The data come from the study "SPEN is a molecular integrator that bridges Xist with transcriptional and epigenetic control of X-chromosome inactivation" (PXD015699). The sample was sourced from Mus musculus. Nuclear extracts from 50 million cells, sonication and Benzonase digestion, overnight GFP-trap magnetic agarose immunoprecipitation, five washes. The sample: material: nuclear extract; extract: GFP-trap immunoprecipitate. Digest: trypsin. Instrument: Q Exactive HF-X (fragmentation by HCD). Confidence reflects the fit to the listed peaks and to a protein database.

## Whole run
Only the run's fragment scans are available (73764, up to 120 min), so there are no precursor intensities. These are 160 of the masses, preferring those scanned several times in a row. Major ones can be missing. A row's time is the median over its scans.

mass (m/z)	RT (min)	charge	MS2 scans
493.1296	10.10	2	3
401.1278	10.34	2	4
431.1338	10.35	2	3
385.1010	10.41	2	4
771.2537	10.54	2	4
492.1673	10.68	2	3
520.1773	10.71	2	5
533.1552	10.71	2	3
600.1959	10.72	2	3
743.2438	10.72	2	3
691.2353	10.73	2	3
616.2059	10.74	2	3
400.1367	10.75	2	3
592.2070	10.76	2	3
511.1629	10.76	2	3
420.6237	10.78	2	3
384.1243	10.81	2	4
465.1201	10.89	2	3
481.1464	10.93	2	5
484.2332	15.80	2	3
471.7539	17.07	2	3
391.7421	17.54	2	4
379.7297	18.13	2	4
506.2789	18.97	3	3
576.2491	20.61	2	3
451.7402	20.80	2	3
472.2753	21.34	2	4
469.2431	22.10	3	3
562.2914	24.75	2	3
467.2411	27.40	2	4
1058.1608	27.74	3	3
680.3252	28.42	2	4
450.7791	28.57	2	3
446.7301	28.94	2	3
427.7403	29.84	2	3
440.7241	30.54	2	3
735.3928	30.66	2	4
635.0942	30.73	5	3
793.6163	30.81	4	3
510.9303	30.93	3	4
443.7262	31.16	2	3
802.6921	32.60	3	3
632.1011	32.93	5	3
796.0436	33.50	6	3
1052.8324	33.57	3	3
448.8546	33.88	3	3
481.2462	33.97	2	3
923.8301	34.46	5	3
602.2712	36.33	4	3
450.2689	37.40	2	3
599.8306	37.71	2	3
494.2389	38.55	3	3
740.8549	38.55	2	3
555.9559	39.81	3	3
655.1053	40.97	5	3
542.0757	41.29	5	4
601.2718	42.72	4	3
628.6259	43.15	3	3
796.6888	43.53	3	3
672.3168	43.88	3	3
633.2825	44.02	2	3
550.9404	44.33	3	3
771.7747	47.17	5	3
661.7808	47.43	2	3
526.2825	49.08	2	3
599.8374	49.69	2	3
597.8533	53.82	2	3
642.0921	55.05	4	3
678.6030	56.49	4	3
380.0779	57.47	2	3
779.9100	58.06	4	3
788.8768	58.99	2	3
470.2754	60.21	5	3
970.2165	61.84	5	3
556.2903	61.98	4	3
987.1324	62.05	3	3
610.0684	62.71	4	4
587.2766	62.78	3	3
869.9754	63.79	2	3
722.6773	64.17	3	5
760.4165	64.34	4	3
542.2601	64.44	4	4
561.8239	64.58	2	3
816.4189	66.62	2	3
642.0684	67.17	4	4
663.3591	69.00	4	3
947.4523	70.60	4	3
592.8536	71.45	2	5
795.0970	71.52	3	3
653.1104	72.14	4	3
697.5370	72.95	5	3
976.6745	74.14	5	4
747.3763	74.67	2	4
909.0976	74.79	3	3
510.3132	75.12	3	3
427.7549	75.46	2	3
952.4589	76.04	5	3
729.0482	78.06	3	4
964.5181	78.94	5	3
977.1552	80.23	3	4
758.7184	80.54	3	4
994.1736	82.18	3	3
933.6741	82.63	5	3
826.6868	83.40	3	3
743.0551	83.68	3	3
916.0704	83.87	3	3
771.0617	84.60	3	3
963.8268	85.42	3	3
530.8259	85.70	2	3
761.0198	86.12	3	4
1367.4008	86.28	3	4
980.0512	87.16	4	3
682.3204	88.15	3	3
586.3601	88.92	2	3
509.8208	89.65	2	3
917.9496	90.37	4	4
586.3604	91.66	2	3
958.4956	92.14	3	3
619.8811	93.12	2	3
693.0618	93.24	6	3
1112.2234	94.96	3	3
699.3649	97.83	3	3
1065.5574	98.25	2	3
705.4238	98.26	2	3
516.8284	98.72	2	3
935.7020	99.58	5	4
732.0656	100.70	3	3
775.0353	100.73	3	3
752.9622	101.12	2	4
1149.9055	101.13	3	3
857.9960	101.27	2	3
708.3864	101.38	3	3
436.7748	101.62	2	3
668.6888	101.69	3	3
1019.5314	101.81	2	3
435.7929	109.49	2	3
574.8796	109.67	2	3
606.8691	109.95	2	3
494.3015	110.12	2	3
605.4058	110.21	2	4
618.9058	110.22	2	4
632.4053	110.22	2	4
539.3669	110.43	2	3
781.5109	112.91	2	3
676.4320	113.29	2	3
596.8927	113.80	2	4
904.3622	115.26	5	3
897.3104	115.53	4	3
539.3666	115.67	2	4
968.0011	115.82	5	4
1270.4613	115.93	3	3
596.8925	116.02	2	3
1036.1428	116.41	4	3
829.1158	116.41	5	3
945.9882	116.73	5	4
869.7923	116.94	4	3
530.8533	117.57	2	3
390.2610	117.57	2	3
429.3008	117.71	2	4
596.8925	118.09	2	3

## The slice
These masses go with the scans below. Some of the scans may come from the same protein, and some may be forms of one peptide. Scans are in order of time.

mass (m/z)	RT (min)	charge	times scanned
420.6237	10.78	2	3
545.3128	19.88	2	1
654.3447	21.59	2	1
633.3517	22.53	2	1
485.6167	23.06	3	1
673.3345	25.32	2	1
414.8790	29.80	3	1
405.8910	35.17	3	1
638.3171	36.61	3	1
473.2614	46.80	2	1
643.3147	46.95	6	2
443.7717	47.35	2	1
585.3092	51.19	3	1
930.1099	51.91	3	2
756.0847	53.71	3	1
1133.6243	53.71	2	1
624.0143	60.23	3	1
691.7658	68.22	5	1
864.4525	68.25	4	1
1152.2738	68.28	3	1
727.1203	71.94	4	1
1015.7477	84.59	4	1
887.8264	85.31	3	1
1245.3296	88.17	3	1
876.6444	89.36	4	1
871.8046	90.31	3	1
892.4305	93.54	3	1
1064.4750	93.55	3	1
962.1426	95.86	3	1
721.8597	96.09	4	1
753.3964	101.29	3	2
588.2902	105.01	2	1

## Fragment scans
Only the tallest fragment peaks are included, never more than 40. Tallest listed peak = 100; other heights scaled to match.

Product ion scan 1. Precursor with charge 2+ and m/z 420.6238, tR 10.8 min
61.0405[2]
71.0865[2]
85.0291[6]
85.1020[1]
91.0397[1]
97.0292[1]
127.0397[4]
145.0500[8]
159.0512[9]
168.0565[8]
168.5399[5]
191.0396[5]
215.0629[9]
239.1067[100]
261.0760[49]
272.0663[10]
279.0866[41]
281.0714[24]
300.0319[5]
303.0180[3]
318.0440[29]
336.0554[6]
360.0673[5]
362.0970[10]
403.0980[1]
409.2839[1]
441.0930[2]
Assigned peaks: none made
Proposed peptides: unidentified

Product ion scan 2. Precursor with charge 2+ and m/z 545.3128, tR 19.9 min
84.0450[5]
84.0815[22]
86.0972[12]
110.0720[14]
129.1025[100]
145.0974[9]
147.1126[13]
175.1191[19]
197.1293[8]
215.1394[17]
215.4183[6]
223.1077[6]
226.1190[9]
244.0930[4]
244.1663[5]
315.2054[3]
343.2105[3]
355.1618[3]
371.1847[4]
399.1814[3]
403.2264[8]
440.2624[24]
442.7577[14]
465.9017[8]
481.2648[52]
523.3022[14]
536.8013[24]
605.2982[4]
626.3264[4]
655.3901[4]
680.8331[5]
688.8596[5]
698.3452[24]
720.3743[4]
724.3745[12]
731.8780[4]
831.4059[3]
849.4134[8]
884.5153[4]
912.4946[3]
Assigned peaks: none made
Proposed peptides: no reliable match

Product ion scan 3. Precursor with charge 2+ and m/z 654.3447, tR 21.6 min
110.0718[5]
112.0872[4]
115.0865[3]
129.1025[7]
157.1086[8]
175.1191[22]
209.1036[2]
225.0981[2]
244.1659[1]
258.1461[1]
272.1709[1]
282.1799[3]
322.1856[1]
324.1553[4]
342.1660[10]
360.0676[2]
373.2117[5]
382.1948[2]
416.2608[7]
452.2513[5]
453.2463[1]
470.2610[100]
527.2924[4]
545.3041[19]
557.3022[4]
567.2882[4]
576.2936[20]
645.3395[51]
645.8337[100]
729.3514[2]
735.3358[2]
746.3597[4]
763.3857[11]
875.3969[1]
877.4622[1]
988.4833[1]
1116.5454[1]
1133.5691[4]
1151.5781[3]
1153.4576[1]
Assigned peaks: 175.1191 is y1 +R | 416.2608 is y3 +LQ | 545.3041 is y4 +E | 1151.5781 is y9 | 576.2936 is y9^2 | 763.3857 is b6 | 382.1948 is b6^2 | 1133.5691 is b9 +ELQ | 567.2882 is b9^2 | 157.1086 is y1-H2O | 527.2924 is y4-H2O | 729.3514 is y6-H2O | 746.3597 is b6-NH3 | 875.3969 is b7-NH3 | 988.4833 is b8-NH3 | 1116.5454 is b9-NH3 | 645.3395 is precursor-H2O^2 | 645.8337 is precursor-NH3^2 | 112.0872 is immonium R-NH3
Proposed peptides: {"RFTRSDELQR": "90%"}

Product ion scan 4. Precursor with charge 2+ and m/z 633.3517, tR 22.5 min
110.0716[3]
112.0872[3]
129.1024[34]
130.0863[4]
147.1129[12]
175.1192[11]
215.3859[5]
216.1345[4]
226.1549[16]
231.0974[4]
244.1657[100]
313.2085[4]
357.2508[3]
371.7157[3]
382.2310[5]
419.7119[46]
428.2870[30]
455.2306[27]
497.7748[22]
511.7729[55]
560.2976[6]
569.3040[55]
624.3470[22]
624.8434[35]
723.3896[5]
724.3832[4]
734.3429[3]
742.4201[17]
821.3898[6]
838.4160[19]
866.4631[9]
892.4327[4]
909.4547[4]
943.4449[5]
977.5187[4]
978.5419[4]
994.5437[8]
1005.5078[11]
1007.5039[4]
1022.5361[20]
Assigned peaks: 147.1129 is y1 +K | 244.1657 is y2 +P | 357.2508 is y3 +I | 428.2870 is y4 +A | 866.4631 is y8 | 313.2085 is b2 +RR | 723.3896 is b6 | 838.4160 is b7 +D | 419.7119 is b7^2 | 909.4547 is b8 +A | 455.2306 is b8^2 | 1022.5361 is b9 +I | 511.7729 is b9^2 | 560.2976 is b10^2 +P | 129.1024 is y1-H2O | 130.0863 is y1-NH3 | 226.1549 is y2-H2O | 382.2310 is b3-H2O | 821.3898 is b7-NH3 | 892.4327 is b8-NH3 | 1005.5078 is b9-NH3 | 994.5437 is a9 | 624.3470 is precursor-H2O^2 | 624.8434 is precursor-NH3^2 | 112.0872 is immonium R-NH3
Proposed peptides: {"RRSPPEDAIPK": "99%"}

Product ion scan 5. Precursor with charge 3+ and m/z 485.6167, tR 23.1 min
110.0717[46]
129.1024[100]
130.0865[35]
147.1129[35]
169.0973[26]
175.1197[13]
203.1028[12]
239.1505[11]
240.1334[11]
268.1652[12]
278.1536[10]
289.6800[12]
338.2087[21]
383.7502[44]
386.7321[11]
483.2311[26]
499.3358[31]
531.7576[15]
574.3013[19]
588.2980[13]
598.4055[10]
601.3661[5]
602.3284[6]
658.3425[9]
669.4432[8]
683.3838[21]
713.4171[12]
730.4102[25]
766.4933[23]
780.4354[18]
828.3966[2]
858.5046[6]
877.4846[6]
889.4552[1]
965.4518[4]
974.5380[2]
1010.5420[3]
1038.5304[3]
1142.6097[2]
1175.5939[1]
Assigned peaks: 175.1197 is y1 +R | 683.3838 is y6 | 780.4354 is y7 +P | 877.4846 is y8 +P | 974.5380 is y9 +P | 1142.6097 is y11 +PA | 289.6800 is b5^2 | 338.2087 is b6^2 +P | 386.7321 is b7^2 +P
Proposed peptides: {"RRPAPPPPSVQPR": "99%"}
Probable second peptide in the scan: TTPAVPVRK [z=2] - 147.1129 is y1 | 203.1028 is b2 | 499.3358 is y4 | 598.4055 is y5 | 669.4432 is y6 | 766.4933 is y7

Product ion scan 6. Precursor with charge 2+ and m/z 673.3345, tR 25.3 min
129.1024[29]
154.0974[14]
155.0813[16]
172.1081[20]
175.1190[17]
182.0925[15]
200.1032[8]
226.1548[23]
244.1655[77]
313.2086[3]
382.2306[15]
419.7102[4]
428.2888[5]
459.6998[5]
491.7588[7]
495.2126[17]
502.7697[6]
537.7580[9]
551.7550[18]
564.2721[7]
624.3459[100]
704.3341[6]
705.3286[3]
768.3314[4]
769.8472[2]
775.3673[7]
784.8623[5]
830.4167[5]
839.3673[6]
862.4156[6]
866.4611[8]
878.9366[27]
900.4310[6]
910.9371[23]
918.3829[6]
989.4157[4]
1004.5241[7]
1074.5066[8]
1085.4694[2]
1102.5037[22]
Against scan 4, this peptide measures about 79.97 Da heavier. The peaks in common include that scan's b2, y2, y4 and y8. Moved by the same mass, divided by the ion's charge: that scan's b7 to 918.3829, b7^2 to 459.6998, b8 to 989.4157, b8^2 to 495.2126, b9 to 1102.5037.
Assigned peaks: 244.1655 is y2 +PK | 428.2888 is y4 +AI | 866.4611 is y8 | 313.2086 is b2 +RR | 918.3829 is b7 | 459.6998 is b7^2 | 989.4157 is b8 +A | 495.2126 is b8^2 | 1102.5037 is b9 +I | 551.7550 is b9^2 | 129.1024 is y1-H2O | 226.1548 is y2-H2O | 382.2306 is b3-H3PO4 | 1004.5241 is b9-H3PO4 | 1085.4694 is b9-NH3 | 502.7697 is b9-H3PO4^2 | 1074.5066 is a9 | 624.3459 is precursor-H3PO4^2
Proposed peptides: {"RRS(ph)PPEDAIPK": "99%"}

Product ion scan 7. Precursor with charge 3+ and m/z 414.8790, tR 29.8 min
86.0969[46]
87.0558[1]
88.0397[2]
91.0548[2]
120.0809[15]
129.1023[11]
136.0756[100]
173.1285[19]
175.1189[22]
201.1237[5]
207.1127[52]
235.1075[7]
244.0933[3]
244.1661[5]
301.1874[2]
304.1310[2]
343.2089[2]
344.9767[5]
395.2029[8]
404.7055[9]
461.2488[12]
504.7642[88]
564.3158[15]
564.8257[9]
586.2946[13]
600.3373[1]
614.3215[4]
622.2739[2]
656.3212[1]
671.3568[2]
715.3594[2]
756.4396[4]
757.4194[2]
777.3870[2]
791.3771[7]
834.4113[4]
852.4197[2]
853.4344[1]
Assigned peaks: 175.1189 is y1 +R | 395.2029 is y3 +YG | 404.7055 is y7^2 | 461.2488 is y8^2 +L | 504.7642 is y9^2 +S | 586.2946 is y10^2 +Y | 235.1075 is b2 +AY | 791.3771 is y7-NH3 | 304.1310 is b3-H2O | 207.1127 is a2 | 173.1285 is internal SL-CO | 201.1237 is internal SL | 86.0969 is immonium L/I | 136.0756 is immonium Y
Proposed peptides: {"AYSLGRAEYGR": "99%"}

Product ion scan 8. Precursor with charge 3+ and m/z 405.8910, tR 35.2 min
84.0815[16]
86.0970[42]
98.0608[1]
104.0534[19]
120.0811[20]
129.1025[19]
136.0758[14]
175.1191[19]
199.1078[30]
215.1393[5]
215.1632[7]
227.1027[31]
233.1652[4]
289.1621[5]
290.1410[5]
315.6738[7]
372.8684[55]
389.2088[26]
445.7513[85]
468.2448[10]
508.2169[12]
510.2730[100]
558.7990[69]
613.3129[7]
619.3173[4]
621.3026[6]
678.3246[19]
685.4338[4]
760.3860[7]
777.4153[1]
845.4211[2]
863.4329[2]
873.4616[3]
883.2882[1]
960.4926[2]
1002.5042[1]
Assigned peaks: 175.1191 is y1 +R | 289.1621 is y3 +GG | 315.6738 is y6^2 +ANR | 777.4153 is y7 +F | 389.2088 is y7^2 | 445.7513 is y8^2 +L | 510.2730 is y9^2 +E | 558.7990 is y10^2 +P | 372.8684 is y10^3 | 613.3129 is y6-NH3 | 760.3860 is y7-NH3 | 873.4616 is y8-NH3 | 1002.5042 is y9-NH3 | 199.1078 is internal PE-CO | 227.1027 is internal PE | 86.0970 is immonium L/I | 120.0811 is immonium F
Proposed peptides: {"VPELFANRGGR": "99%"}

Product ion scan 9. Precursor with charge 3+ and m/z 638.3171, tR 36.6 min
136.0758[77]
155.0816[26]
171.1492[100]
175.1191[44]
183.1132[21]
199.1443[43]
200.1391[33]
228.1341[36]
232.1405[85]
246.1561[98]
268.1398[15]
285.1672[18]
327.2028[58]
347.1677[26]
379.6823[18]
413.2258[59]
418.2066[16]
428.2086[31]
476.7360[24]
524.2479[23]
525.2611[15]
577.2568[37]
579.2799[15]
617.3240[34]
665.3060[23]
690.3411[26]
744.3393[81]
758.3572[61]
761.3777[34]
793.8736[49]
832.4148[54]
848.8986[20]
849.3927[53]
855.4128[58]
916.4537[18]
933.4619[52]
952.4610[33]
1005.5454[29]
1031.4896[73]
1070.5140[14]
Assigned peaks: 175.1191 is y1 +R | 232.1405 is y2 +G | 347.1677 is y3 +D | 577.2568 is y5 +TE | 690.3411 is y6 +L | 761.3777 is y7 +A | 832.4148 is y8 +A | 933.4619 is y9 +T | 1070.5140 is y10 +H | 579.2799 is y11^2 +S | 665.3060 is y13^2 +GD | 744.3393 is y15^2 +SA | 793.8736 is y16^2 +V | 199.1443 is b2 +VV | 327.2028 is b3 +Q | 848.8986 is y17-H2O^2 | 849.3927 is y17-NH3^2 | 171.1492 is a2 | 200.1391 is internal VQ-CO | 228.1341 is internal VQ
Proposed peptides: {"VVQVSAGDSHTAALTEDGR": "99%"}

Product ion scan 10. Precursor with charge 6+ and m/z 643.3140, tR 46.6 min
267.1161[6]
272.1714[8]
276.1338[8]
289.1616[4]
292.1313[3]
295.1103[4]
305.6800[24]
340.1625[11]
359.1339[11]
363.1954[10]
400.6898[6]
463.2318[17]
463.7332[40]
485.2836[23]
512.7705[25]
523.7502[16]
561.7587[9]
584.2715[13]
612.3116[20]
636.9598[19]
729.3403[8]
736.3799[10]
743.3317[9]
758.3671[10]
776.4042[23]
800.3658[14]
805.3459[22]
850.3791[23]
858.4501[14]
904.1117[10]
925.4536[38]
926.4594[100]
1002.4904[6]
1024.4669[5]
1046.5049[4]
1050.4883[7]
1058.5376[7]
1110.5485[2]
Assigned peaks: none made
Proposed peptides: no reliable match

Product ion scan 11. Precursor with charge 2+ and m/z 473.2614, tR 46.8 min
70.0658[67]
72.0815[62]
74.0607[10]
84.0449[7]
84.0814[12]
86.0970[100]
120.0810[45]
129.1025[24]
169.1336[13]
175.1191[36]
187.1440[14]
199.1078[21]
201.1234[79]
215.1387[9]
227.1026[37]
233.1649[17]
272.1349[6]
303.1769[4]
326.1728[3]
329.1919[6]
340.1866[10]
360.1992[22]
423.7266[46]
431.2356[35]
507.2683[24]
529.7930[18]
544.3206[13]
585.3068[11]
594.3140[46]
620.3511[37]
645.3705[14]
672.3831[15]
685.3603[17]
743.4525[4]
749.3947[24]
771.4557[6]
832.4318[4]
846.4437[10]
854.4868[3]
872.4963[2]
Against scan 8, the neutral mass is about 270.14 Da lighter. Recurring here: scan 8's y1. Moved by the same mass, divided by the ion's charge: that scan's y7 to 507.2683 (y4 here), y10^2 to 423.7266 (y7^2 here).
Assigned peaks: 175.1191 is y1 +R | 360.1992 is y3 +AN | 507.2683 is y4 +F | 620.3511 is y5 +L | 749.3947 is y6 +E | 846.4437 is y7 +P | 423.7266 is y7^2 | 326.1728 is b3 +VPE | 272.1349 is y2-NH3 | 169.1336 is a2 | 199.1078 is internal PE-CO | 227.1026 is internal PE | 340.1866 is internal PEL | 70.0658 is immonium P | 72.0815 is immonium V | 84.0449 is immonium E-H2O | 86.0970 is immonium L/I | 120.0810 is immonium F
Proposed peptides: {"VPELFANR": "99%"}
Probable second peptide in the scan: FSRLPAVTLAANR [z=3] - 431.2356 is y4 | 544.3206 is y5 | 645.3705 is y6 | 672.3831 is b6 | 771.4557 is b7 | 872.4963 is b8

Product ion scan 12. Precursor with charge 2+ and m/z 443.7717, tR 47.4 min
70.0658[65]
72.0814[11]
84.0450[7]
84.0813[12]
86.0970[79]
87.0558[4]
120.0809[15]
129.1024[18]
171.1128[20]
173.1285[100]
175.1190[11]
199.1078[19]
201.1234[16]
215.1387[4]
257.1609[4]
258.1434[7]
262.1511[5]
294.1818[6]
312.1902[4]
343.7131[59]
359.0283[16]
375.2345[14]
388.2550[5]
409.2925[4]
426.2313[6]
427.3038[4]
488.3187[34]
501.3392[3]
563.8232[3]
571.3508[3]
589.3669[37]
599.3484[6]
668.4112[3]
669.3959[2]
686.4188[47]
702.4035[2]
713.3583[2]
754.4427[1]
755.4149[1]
Assigned peaks: 175.1190 is y1 +R | 262.1511 is y2 +S | 375.2345 is y3 +I | 488.3187 is y4 +L | 589.3669 is y5 +T | 686.4188 is y6 +P | 343.7131 is y6^2 | 201.1234 is b2 +SI | 571.3508 is y5-H2O | 668.4112 is y6-H2O | 669.3959 is y6-NH3 | 173.1285 is a2 | 171.1128 is internal PT-CO | 199.1078 is internal PT | 215.1387 is internal TL | 294.1818 is internal IPT-H2O | 312.1902 is internal IPT | 70.0658 is immonium P | 86.0970 is immonium L/I
Proposed peptides: {"SIPTLISR": "99%"}

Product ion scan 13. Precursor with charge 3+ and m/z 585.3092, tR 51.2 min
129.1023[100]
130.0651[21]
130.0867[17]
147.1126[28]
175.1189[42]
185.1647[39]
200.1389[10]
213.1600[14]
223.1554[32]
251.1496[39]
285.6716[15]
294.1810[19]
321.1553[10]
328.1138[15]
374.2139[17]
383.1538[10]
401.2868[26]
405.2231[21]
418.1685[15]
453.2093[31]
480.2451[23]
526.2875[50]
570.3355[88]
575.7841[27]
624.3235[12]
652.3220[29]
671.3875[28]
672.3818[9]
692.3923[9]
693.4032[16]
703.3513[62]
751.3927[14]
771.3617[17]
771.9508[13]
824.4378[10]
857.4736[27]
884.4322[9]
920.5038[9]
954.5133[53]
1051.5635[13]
Assigned peaks: 175.1189 is y1 +R | 374.2139 is y4 +GAA | 570.3355 is y6 +PV | 285.6716 is y6^2 | 671.3875 is y7 +T | 954.5133 is y9 +PW | 1051.5635 is y10 +P | 526.2875 is y10^2 | 251.1496 is b2 +HL | 405.2231 is b4 +PG | 703.3513 is b7 +PSN | 223.1554 is a2 | 453.2093 is internal PGPSN
Proposed peptides: {"HLPGPSNPPWTPVGAAR": "99%"}

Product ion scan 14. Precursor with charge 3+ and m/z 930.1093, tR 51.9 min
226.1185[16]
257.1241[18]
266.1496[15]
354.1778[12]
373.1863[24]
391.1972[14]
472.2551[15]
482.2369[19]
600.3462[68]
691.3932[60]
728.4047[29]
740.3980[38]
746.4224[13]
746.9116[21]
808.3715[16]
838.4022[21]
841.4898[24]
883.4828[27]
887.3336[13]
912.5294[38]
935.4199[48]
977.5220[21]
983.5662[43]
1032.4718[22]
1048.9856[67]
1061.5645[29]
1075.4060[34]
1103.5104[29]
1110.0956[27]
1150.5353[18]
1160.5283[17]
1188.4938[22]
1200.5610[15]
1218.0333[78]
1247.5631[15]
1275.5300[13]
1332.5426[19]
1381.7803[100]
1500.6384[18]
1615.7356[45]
Assigned peaks: 1103.5104 is y9 | 1615.7356 is y14 | 808.3715 is y14^2 | 1048.9856 is y18^2 | 391.1972 is b4 | 373.1863 is b4-H2O | 472.2551 is b5-H2O
Proposed peptides: {"AAFTVTTPQQQPASQEYGAHLEEER": "60%", "none of these": "40%"}

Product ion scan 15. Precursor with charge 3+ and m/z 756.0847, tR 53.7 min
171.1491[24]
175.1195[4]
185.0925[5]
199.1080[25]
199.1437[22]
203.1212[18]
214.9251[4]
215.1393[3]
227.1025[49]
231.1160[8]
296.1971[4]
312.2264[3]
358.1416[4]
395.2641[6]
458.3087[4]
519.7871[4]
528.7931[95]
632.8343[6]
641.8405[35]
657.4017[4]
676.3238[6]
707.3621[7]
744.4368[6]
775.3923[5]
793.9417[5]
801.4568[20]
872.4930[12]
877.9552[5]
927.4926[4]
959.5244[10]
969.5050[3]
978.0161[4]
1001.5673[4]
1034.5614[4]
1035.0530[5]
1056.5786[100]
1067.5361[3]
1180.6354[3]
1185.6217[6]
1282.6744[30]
Assigned peaks: 676.3238 is y6 | 775.3923 is y7 +V | 1001.5673 is y9 +LL | 877.9552 is y17^2 | 927.4926 is y18^2 +V | 978.0161 is y19^2 +T | 1034.5614 is y20^2 +L | 199.1437 is b2 +VV | 312.2264 is b3 +L | 969.5050 is y19-NH3^2 | 395.2641 is b4-H2O | 171.1491 is a2
Proposed peptides: {"VVLTVSSGGQHTVLLVKDQAQS": "90%"}
Probable second peptide in the scan: VMPEPSAGSAQGLLR [z=2] - 175.1195 is y1 | 231.1160 is b2 | 458.3087 is y4 | 657.4017 is y6 | 744.4368 is y7 | 801.4568 is y8 | 872.4930 is y9 | 959.5244 is y10 | 1056.5786 is y11 | 1185.6217 is y12 | 1282.6744 is y13

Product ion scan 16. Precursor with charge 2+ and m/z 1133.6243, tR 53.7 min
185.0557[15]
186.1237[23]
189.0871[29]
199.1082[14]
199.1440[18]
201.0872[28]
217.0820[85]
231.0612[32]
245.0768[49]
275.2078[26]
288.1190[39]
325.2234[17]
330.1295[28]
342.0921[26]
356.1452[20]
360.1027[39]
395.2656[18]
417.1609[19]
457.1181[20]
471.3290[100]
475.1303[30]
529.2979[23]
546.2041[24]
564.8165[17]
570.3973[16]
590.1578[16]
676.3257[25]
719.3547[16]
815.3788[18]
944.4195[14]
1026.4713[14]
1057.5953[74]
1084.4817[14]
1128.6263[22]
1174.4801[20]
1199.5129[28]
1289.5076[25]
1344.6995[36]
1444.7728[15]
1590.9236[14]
Assigned peaks: 676.3257 is y6 | 199.1440 is b2 +VV | 1590.9236 is b16 | 217.0820 is y2-NH3 | 288.1190 is y3-NH3 | 395.2656 is b4-H2O
Proposed peptides: {"VVLTVSSGGQHTVLLVKDQAQS": "60%", "none of these": "40%"}

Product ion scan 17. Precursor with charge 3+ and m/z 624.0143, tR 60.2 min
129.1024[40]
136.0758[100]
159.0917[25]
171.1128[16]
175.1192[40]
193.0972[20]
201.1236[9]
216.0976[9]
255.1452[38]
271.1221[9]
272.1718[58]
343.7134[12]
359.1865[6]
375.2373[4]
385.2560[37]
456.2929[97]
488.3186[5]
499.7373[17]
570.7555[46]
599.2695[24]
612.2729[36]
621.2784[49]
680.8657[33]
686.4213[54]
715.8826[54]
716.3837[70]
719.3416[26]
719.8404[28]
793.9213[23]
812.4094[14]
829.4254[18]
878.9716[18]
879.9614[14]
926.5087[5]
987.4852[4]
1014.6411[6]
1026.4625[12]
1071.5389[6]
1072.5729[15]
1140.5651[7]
Against scan 12, the neutral mass is about 983.49 Da heavier. Shared peaks include that scan's y1, y3, y4, y6 and y6^2.
Assigned peaks: 175.1192 is y1 +R | 375.2373 is y3 +IS | 488.3186 is y4 +L | 686.4213 is y6 +PT | 343.7134 is y6^2 | 1014.6411 is y9 +KSI | 793.9213 is y15^2 | 878.9716 is y17^2 +GL | 171.1128 is b2 +LG | 1071.5389 is b11
Proposed peptides: {"LGLGEGAEEKSIPTLISR": "99%"}

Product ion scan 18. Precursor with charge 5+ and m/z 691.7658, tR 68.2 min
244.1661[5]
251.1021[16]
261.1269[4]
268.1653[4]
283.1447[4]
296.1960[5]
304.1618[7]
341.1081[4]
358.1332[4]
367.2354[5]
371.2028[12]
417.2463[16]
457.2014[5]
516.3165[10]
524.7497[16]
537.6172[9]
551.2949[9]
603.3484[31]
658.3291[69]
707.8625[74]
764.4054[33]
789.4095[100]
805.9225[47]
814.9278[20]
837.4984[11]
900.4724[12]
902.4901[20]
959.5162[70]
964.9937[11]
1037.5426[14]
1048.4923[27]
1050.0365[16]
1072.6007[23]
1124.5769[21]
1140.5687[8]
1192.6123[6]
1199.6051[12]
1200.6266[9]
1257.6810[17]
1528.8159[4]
Assigned peaks: 304.1618 is y2 +ER | 417.2463 is y3 +L | 516.3165 is y4 +V | 603.3484 is y5 +S | 789.4095 is y7 +GE | 902.4901 is y8 +L | 959.5162 is y9 +G | 1072.6007 is y10 +L | 1257.6810 is y12 +GQ | 1048.4923 is b9 | 524.7497 is b9^2 | 658.3291 is b12^2 +PGL | 707.8625 is b13^2 +V | 764.4054 is b14^2 +L | 814.9278 is b15^2 +T | 1050.0365 is b20^2 | 805.9225 is b15-H2O^2 | 268.1653 is internal PGL | 358.1332 is internal GQGD | 367.2354 is internal PGLV
Proposed peptides: {"VSHRSHNTEPGLVLTLGQGDVGQLGLGESVLER": "99%"}

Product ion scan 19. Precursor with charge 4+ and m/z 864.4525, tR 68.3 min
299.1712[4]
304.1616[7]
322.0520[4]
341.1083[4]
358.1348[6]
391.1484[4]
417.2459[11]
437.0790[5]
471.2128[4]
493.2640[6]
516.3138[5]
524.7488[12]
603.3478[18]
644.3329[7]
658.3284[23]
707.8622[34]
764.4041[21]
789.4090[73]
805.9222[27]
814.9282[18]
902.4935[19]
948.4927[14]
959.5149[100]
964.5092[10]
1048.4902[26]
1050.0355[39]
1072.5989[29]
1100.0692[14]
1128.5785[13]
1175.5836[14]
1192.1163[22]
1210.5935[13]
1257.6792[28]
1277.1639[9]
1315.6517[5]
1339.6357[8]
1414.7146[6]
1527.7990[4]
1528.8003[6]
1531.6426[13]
The same neutral mass as scan 18, at another charge and at about the same time. The peaks in common include that scan's y3, y4, y5, y7, y8, y9, y10 and y12.
Assigned peaks: 304.1616 is y2 +ER | 417.2459 is y3 +L | 516.3138 is y4 +V | 603.3478 is y5 +S | 789.4090 is y7 +GE | 902.4935 is y8 +L | 959.5149 is y9 +G | 1072.5989 is y10 +L | 1257.6792 is y12 +GQ | 1528.8003 is y15 +GDV | 964.5092 is y19^2 | 1048.4902 is b9 | 524.7488 is b9^2 | 1315.6517 is b12 +PGL | 658.3284 is b12^2 | 1414.7146 is b13 +V | 707.8622 is b13^2 | 1527.7990 is b14 +L | 764.4041 is b14^2 | 814.9282 is b15^2 +T | 1050.0355 is b20^2 | 1192.1163 is b23^2 +VGQ | 1277.1639 is b25^2 +LG | 805.9222 is b15-H2O^2 | 299.1712 is internal LGQ | 358.1348 is internal GQGD
Proposed peptides: {"VSHRSHNTEPGLVLTLGQGDVGQLGLGESVLER": "99%"}

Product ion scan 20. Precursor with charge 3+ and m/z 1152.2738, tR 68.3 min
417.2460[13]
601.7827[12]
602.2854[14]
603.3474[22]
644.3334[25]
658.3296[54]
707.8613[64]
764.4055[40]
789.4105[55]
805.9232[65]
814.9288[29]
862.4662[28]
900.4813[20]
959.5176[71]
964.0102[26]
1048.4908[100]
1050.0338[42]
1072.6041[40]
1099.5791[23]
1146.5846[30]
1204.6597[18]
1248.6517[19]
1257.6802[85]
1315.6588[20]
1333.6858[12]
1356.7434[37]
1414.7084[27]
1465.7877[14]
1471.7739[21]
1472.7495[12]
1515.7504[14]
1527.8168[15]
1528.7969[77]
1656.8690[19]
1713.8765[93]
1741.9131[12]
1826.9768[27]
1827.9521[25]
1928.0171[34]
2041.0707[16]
The same neutral mass as scan 18, at another charge and at about the same time. Shared peaks include scan 18's b15^2, b20^2, y3, y5, y7, y9, y10 and y12.
Assigned peaks: 417.2460 is y3 +LER | 603.3474 is y5 +SV | 789.4105 is y7 +GE | 959.5176 is y9 +GL | 1072.6041 is y10 +L | 1257.6802 is y12 +GQ | 1356.7434 is y13 +V | 1471.7739 is y14 +D | 1528.7969 is y15 +G | 1656.8690 is y16 +Q | 1713.8765 is y17 +G | 1826.9768 is y18 +L | 1928.0171 is y19 +T | 2041.0707 is y20 +L | 1048.4908 is b9 | 601.7827 is b11^2 +PG | 1315.6588 is b12 +L | 658.3296 is b12^2 | 1414.7084 is b13 +V | 707.8613 is b13^2 | 1527.8168 is b14 +L | 764.4055 is b14^2 | 814.9288 is b15^2 +T | 964.0102 is b18^2 +LGQ | 1050.0338 is b20^2 +GD | 1099.5791 is b21^2 +V | 1248.6517 is b24^2 +GQL | 805.9232 is b15-H2O^2 | 862.4662 is b16-H2O^2 | 1146.5846 is precursor-NH3^3 | 602.2854 is b11^2 iso1
Proposed peptides: {"VSHRSHNTEPGLVLTLGQGDVGQLGLGESVLER": "99%"}

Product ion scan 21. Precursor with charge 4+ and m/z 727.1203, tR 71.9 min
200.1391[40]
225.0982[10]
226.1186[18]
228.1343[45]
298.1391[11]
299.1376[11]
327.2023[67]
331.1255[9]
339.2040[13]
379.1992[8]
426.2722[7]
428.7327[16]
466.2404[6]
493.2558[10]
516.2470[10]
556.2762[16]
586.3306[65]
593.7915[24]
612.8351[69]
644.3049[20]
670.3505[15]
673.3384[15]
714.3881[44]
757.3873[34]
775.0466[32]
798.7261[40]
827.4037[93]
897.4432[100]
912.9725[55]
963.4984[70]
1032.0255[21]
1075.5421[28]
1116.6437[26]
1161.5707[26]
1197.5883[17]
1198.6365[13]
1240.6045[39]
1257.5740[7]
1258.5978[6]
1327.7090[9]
Against scan 9, this peptide measures about 992.52 Da heavier. Recurring here: scan 9's b3. Moved by the same mass, divided by the ion's charge: scan 9's y11^2 to 1075.5421 (y19^2 here), y13^2 to 1161.5707 (y21^2 here), y15^2 to 1240.6045 (y23^2 here).
Assigned peaks: 466.2404 is y4 | 612.8351 is y10^2 | 670.3505 is y11^2 +D | 912.9725 is y16^2 | 963.4984 is y17^2 +T | 1032.0255 is y18^2 +H | 1075.5421 is y19^2 +S | 1161.5707 is y21^2 +GD | 1240.6045 is y23^2 +SA | 827.4037 is y23^3 | 327.2023 is b3 +VVQ | 426.2722 is b4 +V | 200.1391 is internal VQ-CO | 225.0982 is internal SH | 228.1343 is internal VQ | 331.1255 is internal SAGD
Proposed peptides: {"VVQVSAGDSHTAALTEDGRVFLWGSFR": "90%"}

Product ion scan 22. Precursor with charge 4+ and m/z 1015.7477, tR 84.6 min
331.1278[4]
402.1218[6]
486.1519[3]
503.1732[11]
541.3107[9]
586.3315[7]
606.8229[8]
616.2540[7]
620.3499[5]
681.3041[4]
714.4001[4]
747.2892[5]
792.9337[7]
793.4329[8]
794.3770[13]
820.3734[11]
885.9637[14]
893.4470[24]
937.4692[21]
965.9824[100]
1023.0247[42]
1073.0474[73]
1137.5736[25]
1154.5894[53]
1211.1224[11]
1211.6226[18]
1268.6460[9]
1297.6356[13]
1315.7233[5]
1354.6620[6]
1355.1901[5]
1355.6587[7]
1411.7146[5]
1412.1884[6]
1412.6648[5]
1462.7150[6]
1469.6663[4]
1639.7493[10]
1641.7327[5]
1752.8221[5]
Assigned peaks: 620.3499 is y5 | 792.9337 is y14^2 | 885.9637 is y16^2 +GE | 937.4692 is y17^2 +C | 965.9824 is y18^2 +G | 1073.0474 is y20^2 +TL | 1154.5894 is y21^2 +Y | 1211.1224 is y22^2 +L | 1268.6460 is y23^2 +D | 1354.6620 is y25^2 +DG | 794.3770 is b8 | 893.4470 is b9 +V | 1137.5736 is b11 +ML | 1639.7493 is b16 | 820.3734 is b16^2 | 1752.8221 is b17 +L | 331.1278 is internal TND | 793.4329 is y14^2 iso1 | 1211.6226 is y22^2 iso1
Proposed peptides: {"VASGNDHLVMLTNDGDLYTLGCGEQGQLGRVPELFANR": "90%"}

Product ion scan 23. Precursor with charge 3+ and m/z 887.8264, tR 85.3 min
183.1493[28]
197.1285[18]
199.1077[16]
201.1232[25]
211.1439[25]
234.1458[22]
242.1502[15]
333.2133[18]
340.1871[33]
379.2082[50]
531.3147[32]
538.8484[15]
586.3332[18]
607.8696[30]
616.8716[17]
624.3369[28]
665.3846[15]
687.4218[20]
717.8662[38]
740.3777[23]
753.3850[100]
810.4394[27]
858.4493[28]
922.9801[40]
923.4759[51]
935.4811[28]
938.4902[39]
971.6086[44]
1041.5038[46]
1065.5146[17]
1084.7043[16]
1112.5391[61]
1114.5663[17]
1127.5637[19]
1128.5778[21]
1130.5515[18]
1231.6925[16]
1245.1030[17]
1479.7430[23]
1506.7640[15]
Assigned peaks: 234.1458 is y2 +SK | 333.2133 is y3 +V | 624.3369 is y6 +GYA | 810.4394 is y8 +SV | 938.4902 is y10 +GA | 1041.5038 is y11 +C | 1112.5391 is y12 +A | 201.1232 is b2 +SI | 531.3147 is b10-NH3^2
Proposed peptides: {"SIPTLISRLPVVSSVACGASVGYAVSK": "90%"}

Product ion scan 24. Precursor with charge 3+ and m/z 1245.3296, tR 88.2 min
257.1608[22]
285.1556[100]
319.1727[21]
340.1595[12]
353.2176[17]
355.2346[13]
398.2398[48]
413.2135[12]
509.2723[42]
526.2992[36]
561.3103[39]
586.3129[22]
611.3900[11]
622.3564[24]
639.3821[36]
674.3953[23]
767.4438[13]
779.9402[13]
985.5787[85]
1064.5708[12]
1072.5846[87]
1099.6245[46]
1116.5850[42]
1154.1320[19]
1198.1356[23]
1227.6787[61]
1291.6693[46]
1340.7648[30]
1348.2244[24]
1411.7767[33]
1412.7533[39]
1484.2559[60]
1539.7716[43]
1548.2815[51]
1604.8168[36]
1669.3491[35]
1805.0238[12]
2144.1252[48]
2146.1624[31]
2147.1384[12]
Assigned peaks: 319.1727 is y3 +GSR | 561.3103 is y5 +NK | 674.3953 is y6 +I | 985.5787 is y9 +PTL | 1099.6245 is y10 +N | 1227.6787 is y11 +Q | 1340.7648 is y12 +I | 779.9402 is y14^2 +FA | 1805.0238 is y16 +FV | 1072.5846 is y20^2 | 1291.6693 is y24^2 | 1348.2244 is y25^2 +L | 1484.2559 is y28^2 +GSQ | 1548.2815 is y29^2 +Q | 285.1556 is b3 +GNI | 398.2398 is b4 +L | 526.2992 is b5 +Q | 639.3821 is b6 +I | 767.4438 is b7 +Q | 1539.7716 is y29-NH3^2 | 509.2723 is b5-NH3 | 622.3564 is b6-NH3 | 257.1608 is a3 | 611.3900 is a6 | 340.1595 is internal QNP | 355.2346 is internal ILQ
Proposed peptides: {"GNILQIQGSQLSTSYPGGQFVFAIQNPTLINKGSR": "99%"}

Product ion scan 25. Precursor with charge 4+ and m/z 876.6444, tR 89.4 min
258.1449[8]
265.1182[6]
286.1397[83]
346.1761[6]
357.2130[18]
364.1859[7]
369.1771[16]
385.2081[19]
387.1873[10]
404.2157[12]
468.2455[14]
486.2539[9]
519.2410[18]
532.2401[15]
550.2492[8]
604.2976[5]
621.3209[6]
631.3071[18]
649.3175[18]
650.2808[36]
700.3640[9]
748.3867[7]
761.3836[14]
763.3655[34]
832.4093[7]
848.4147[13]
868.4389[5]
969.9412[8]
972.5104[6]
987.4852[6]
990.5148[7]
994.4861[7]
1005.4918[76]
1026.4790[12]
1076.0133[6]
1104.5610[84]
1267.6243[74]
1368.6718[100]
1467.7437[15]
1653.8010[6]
Assigned peaks: 761.3836 is y7 | 848.4147 is y8 +S | 832.4093 is b7
Proposed peptides: {"DGRVFAWGMGTNYQLGTGQDEDAWSPVEMTGK": "60%", "none of these": "40%"}
Probable second peptide in the scan: VGEVTYVELLMDAEGK [z=2] - 286.1397 is b3 | 385.2081 is b4 | 404.2157 is y4 | 486.2539 is b5 | 519.2410 is y5 | 649.3175 is b6 | 650.2808 is y6 | 748.3867 is b7 | 763.3655 is y7 | 990.5148 is b9 | 1005.4918 is y9 | 1104.5610 is y10 | 1267.6243 is y11 | 1368.6718 is y12 | 1467.7437 is y13 | 1653.8010 is y15

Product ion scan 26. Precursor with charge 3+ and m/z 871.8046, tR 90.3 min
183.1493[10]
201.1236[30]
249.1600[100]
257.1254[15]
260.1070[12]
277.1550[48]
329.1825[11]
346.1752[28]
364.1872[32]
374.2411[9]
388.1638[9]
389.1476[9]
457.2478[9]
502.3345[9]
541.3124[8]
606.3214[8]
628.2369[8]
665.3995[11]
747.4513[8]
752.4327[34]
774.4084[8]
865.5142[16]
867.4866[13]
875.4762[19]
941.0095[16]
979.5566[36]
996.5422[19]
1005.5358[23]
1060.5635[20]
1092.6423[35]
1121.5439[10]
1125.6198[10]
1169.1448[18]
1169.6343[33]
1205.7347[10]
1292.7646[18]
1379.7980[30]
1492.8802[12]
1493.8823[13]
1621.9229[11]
Assigned peaks: 374.2411 is y3 +QVK | 502.3345 is y4 +K | 665.3995 is y5 +Y | 752.4327 is y6 +S | 865.5142 is y7 +L | 979.5566 is y8 +N | 1092.6423 is y9 +L | 1205.7347 is y10 +I | 1292.7646 is y11 +S | 1379.7980 is y12 +S | 1492.8802 is y13 +L | 1621.9229 is y14 +E | 941.0095 is y16^2 +MQ | 1125.6198 is y19^2 +LQQ | 1169.1448 is y20^2 +S | 277.1550 is b2 +YL | 364.1872 is b3 +S | 1121.5439 is b9 | 996.5422 is y17-NH3^2 | 1060.5635 is y18-NH3^2 | 346.1752 is b3-H2O | 249.1600 is a2 | 201.1236 is internal LS | 257.1254 is internal QQ | 260.1070 is internal QM | 329.1825 is internal SLQ | 388.1638 is internal QQM | 389.1476 is internal MQE | 1493.8823 is y13 iso1
Proposed peptides: {"YLSLQQMQELSSILNLSYKQVK": "99%"}

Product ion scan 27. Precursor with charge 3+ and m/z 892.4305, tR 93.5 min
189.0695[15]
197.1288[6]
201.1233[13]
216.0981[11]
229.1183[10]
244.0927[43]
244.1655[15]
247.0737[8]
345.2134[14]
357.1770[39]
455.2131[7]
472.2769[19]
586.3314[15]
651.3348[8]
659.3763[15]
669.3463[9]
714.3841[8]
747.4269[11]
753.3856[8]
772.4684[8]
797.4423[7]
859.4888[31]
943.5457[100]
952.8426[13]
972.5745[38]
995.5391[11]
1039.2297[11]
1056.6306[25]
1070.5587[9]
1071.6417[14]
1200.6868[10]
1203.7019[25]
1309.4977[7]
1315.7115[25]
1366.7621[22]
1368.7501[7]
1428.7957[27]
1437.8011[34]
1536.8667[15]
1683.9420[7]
Assigned peaks: 747.4269 is y6 | 943.5457 is y8 +PV | 472.2769 is y8^2 | 1056.6306 is y9 +L | 1203.7019 is y10 +F | 1366.7621 is y11 +Y | 1437.8011 is y12 +A | 1536.8667 is y13 +V | 1683.9420 is y14 +F | 189.0695 is b2 +GM | 455.2131 is internal PVEE | 669.3463 is internal PVEETL
Proposed peptides: {"GMMDEEGNQFVAYFLPVEETLKK": "90%"}

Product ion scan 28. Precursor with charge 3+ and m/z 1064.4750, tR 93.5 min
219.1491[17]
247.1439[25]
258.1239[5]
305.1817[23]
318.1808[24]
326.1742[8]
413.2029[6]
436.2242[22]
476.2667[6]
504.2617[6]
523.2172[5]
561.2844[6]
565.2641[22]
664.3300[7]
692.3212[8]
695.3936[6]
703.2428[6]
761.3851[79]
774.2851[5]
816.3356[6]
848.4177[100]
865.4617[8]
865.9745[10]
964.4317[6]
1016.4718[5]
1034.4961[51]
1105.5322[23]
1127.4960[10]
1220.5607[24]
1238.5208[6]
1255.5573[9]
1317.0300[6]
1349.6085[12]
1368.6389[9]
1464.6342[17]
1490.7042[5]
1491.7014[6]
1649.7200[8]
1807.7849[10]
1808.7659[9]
Assigned peaks: 305.1817 is y3 +TGK | 436.2242 is y4 +M | 565.2641 is y5 +E | 664.3300 is y6 +V | 761.3851 is y7 +P | 848.4177 is y8 +S | 1034.4961 is y9 +W | 1105.5322 is y10 +A | 1220.5607 is y11 +D | 1349.6085 is y12 +E | 1464.6342 is y13 +D | 1649.7200 is y15 +GQ | 1807.7849 is y17 +GT | 247.1439 is b2 +VF | 318.1808 is b3 +A | 504.2617 is b4 +W | 561.2844 is b5 +G | 219.1491 is a2 | 476.2667 is a4 | 258.1239 is internal AW | 413.2029 is internal SPVE
Proposed peptides: {"VFAWGM(ox)GTNYQLGTGQDEDAWSPVEMTGK": "99%"}

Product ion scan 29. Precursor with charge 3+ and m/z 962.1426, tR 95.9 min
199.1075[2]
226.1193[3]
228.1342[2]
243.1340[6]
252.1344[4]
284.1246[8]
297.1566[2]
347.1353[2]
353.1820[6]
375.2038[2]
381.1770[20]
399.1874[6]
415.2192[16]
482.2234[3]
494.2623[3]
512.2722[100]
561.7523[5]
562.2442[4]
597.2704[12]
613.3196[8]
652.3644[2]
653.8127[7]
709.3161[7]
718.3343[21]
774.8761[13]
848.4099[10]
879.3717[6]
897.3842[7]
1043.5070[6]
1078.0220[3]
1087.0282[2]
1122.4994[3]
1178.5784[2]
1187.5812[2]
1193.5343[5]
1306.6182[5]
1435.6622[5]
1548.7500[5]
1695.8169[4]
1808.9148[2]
Assigned peaks: 415.2192 is y4 | 512.2722 is y5 +P | 613.3196 is y6 +T | 897.3842 is b8 | 1122.4994 is b10 +PQ | 561.7523 is b10^2 | 1193.5343 is b11 +A | 597.2704 is b11^2 | 1306.6182 is b12 +L | 653.8127 is b12^2 | 1435.6622 is b13 +E | 718.3343 is b13^2 | 1548.7500 is b14 +L | 774.8761 is b14^2 | 1695.8169 is b15 +F | 848.4099 is b15^2 | 1043.5070 is b18^2 +LNY | 1087.0282 is b19^2 +S | 243.1340 is y2-H2O | 494.2623 is y5-H2O | 879.3717 is b8-H2O | 1078.0220 is b19-H2O^2 | 199.1075 is internal TP | 226.1193 is internal PQ | 228.1342 is internal LN | 252.1344 is internal PPG | 284.1246 is internal PGE | 297.1566 is internal PQA | 353.1820 is internal TPPG | 375.2038 is internal FLN | 381.1770 is internal PPGE | 652.3644 is internal PQALEL
Proposed peptides: {"ESHAHFSTPQALELFLNYSVTPPGEI": "99%"}

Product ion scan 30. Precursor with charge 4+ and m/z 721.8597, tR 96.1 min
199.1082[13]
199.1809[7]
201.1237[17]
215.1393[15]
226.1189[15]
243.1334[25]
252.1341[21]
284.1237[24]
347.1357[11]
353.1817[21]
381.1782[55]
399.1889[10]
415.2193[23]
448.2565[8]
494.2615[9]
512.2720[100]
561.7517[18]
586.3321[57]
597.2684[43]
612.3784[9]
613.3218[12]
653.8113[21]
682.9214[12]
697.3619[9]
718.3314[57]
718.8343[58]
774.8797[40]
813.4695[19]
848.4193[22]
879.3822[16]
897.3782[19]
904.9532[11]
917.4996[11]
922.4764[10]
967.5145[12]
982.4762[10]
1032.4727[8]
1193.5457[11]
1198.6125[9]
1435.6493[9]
The same neutral mass as scan 29, in a different charge state and at about the same time. Shared peaks include scan 29's b12^2, b13, b13^2, b14^2, b15^2, y4, y5 and y6.
Assigned peaks: 415.2193 is y4 | 512.2720 is y5 +P | 613.3218 is y6 +T | 897.3782 is b8 | 561.7517 is b10^2 +PQ | 1193.5457 is b11 +A | 597.2684 is b11^2 | 653.8113 is b12^2 +L | 1435.6493 is b13 +E | 718.3314 is b13^2 | 774.8797 is b14^2 +L | 848.4193 is b15^2 +F | 904.9532 is b16^2 +L | 243.1334 is y2-H2O | 494.2615 is y5-H2O | 879.3822 is b8-H2O | 199.1082 is internal TP | 201.1237 is internal VT | 226.1189 is internal PQ | 252.1341 is internal PPG | 284.1237 is internal PGE | 353.1817 is internal TPPG | 381.1782 is internal PPGE | 718.8343 is b13^2 iso1
Proposed peptides: {"ESHAHFSTPQALELFLNYSVTPPGEI": "90%"}

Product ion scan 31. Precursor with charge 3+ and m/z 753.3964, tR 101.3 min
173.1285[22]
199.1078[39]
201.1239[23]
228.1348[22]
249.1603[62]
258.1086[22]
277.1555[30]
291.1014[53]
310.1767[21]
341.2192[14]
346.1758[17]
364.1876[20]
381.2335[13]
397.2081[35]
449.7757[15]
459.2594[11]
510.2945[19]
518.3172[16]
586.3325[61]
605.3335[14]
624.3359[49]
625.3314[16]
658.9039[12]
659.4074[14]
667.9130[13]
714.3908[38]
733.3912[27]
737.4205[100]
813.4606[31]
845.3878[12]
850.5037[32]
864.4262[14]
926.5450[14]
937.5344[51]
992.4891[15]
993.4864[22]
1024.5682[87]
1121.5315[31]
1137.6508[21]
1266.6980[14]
Compared with scan 26, the neutral mass is about 355.22 Da lighter. Recurring here: scan 26's b2, b3 and b9. Moved by the same mass: scan 26's y5 to 310.1767 (y2 here), y6 to 397.2081 (y3 here), y7 to 510.2945 (y4 here), y8 to 624.3359 (y5 here), y9 to 737.4205 (y6 here).
Assigned peaks: 310.1767 is y2 +YK | 397.2081 is y3 +S | 199.1078 is y3^2 | 510.2945 is y4 +L | 624.3359 is y5 +N | 737.4205 is y6 +L | 850.5037 is y7 +I | 937.5344 is y8 +S | 1024.5682 is y9 +S | 1137.6508 is y10 +L | 1266.6980 is y11 +E | 277.1555 is b2 +YL | 364.1876 is b3 +S | 605.3335 is b5 +LQ | 733.3912 is b6 +Q | 864.4262 is b7 +M | 992.4891 is b8 +Q | 1121.5315 is b9 +E | 346.1758 is b3-H2O | 459.2594 is b4-H2O | 249.1603 is a2 | 173.1285 is internal LS-CO | 201.1239 is internal LS | 228.1348 is internal LN | 258.1086 is internal QE | 341.2192 is internal ILN
Proposed peptides: {"YLSLQQMQELSSILNLSYK": "99%"}

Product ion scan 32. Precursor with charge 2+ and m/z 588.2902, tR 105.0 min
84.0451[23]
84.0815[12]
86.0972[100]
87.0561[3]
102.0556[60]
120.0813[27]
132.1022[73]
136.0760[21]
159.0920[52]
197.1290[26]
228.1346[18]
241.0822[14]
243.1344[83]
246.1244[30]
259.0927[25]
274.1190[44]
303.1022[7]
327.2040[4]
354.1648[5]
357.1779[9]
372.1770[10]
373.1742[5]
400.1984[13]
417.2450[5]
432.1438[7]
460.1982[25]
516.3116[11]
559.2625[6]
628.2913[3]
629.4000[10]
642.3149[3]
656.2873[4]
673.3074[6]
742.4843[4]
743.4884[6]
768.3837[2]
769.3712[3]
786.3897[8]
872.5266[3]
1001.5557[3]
Assigned peaks: 132.1022 is y1 +L | 274.1190 is b2 +SW | 460.1982 is b3 +W | 559.2625 is b4 +V | 673.3074 is b5 +N | 786.3897 is b6 +L | 243.1344 is y2-H2O | 372.1770 is y3-H2O | 656.2873 is b5-NH3 | 768.3837 is b6-H2O | 769.3712 is b6-NH3 | 246.1244 is a2 | 228.1346 is internal NL | 241.0822 is internal EE-H2O | 259.0927 is internal EE | 327.2040 is internal VNL | 357.1779 is internal NLE | 400.1984 is internal WVN | 84.0451 is immonium E-H2O | 86.0972 is immonium L/I | 87.0561 is immonium N | 102.0556 is immonium E | 159.0920 is immonium W
Proposed peptides: {"SWWVNLEEL": "99%"}

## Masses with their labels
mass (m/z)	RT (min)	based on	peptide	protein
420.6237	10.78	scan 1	not assigned	-
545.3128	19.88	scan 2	not assigned	-
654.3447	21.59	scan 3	RFTRSDELQR	Sp2 (or a close relative)
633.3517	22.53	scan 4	RRSPPEDAIPK	Rcc1
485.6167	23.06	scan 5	RRPAPPPPSVQPR	Epop
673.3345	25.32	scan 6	RRS(ph)PPEDAIPK	Rcc1
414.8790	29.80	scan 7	AYSLGRAEYGR	Rcc1
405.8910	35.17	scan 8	VPELFANRGGR	Rcc1
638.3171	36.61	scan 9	VVQVSAGDSHTAALTEDGR	Rcc1
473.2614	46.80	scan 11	VPELFANR	Rcc1
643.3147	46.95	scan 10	not assigned	-
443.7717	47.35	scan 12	SIPTLISR	Rcc1
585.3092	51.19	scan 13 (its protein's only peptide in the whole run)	HLPGPSNPPWTPVGAAR	Mbd3 (rests on one peptide)
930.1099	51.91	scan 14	AAFTVTTPQQQPASQEYGAHLEEER (uncertain)	Cobl, if the peptide is right
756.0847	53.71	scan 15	VVLTVSSGGQHTVLLVKDQAQS	Rcc1
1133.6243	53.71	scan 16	VVLTVSSGGQHTVLLVKDQAQS (uncertain)	Rcc1, if the peptide is right
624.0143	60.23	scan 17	LGLGEGAEEKSIPTLISR	Rcc1
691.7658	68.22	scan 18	VSHRSHNTEPGLVLTLGQGDVGQLGLGESVLER	Rcc1
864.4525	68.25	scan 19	VSHRSHNTEPGLVLTLGQGDVGQLGLGESVLER	Rcc1
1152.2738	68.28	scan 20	VSHRSHNTEPGLVLTLGQGDVGQLGLGESVLER	Rcc1
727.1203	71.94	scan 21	VVQVSAGDSHTAALTEDGRVFLWGSFR	Rcc1
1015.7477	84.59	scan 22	VASGNDHLVMLTNDGDLYTLGCGEQGQLGRVPELFANR	Rcc1
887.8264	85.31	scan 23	SIPTLISRLPVVSSVACGASVGYAVSK	Rcc1
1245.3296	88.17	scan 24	GNILQIQGSQLSTSYPGGQFVFAIQNPTLINKGSR	Sp2
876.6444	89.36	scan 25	DGRVFAWGMGTNYQLGTGQDEDAWSPVEMTGK (uncertain)	Rcc1, if the peptide is right
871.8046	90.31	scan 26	YLSLQQMQELSSILNLSYKQVK	Nanog
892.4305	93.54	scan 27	GMMDEEGNQFVAYFLPVEETLKK	Paf1
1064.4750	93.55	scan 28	VFAWGM(ox)GTNYQLGTGQDEDAWSPVEMTGK	Rcc1
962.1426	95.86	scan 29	ESHAHFSTPQALELFLNYSVTPPGEI	Nanog
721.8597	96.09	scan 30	ESHAHFSTPQALELFLNYSVTPPGEI	Nanog
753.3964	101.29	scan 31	YLSLQQMQELSSILNLSYK	Nanog
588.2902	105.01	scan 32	SWWVNLEEL	Epop

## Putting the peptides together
- Scans 3 and 24: 2 peptides of Transcription factor Sp2 (Sp2, Q9D2H6). These scans cover residues 91-125 and 564-573 of its 612 residues. 1 of the peptides could also come from a close relative.
- Scans 4, 6, 7, 8, 9, 11, 12, 15, 17, 18, 19, 20, 21, 22, 23 and 28: 13 peptides of Regulator of chromosome condensation (Rcc1, Q8VE37). These scans cover residues 9-19, 25-57, 121-147, 177-217, 315-362, 366-394 and 400-421 of its 421 residues. Scans 16 and 25 may belong here too.
- Scans 5 and 32: 2 peptides of Elongin BC and Polycomb repressive complex 2-associated protein (Epop, Q7TNS8). These scans cover residues 279-291 and 361-369 of its 369 residues.
- Scans 26, 29, 30 and 31: 3 peptides of Homeobox protein NANOG (Nanog, Q80Z64). These scans cover residues 120-141 and 280-305 of its 305 residues.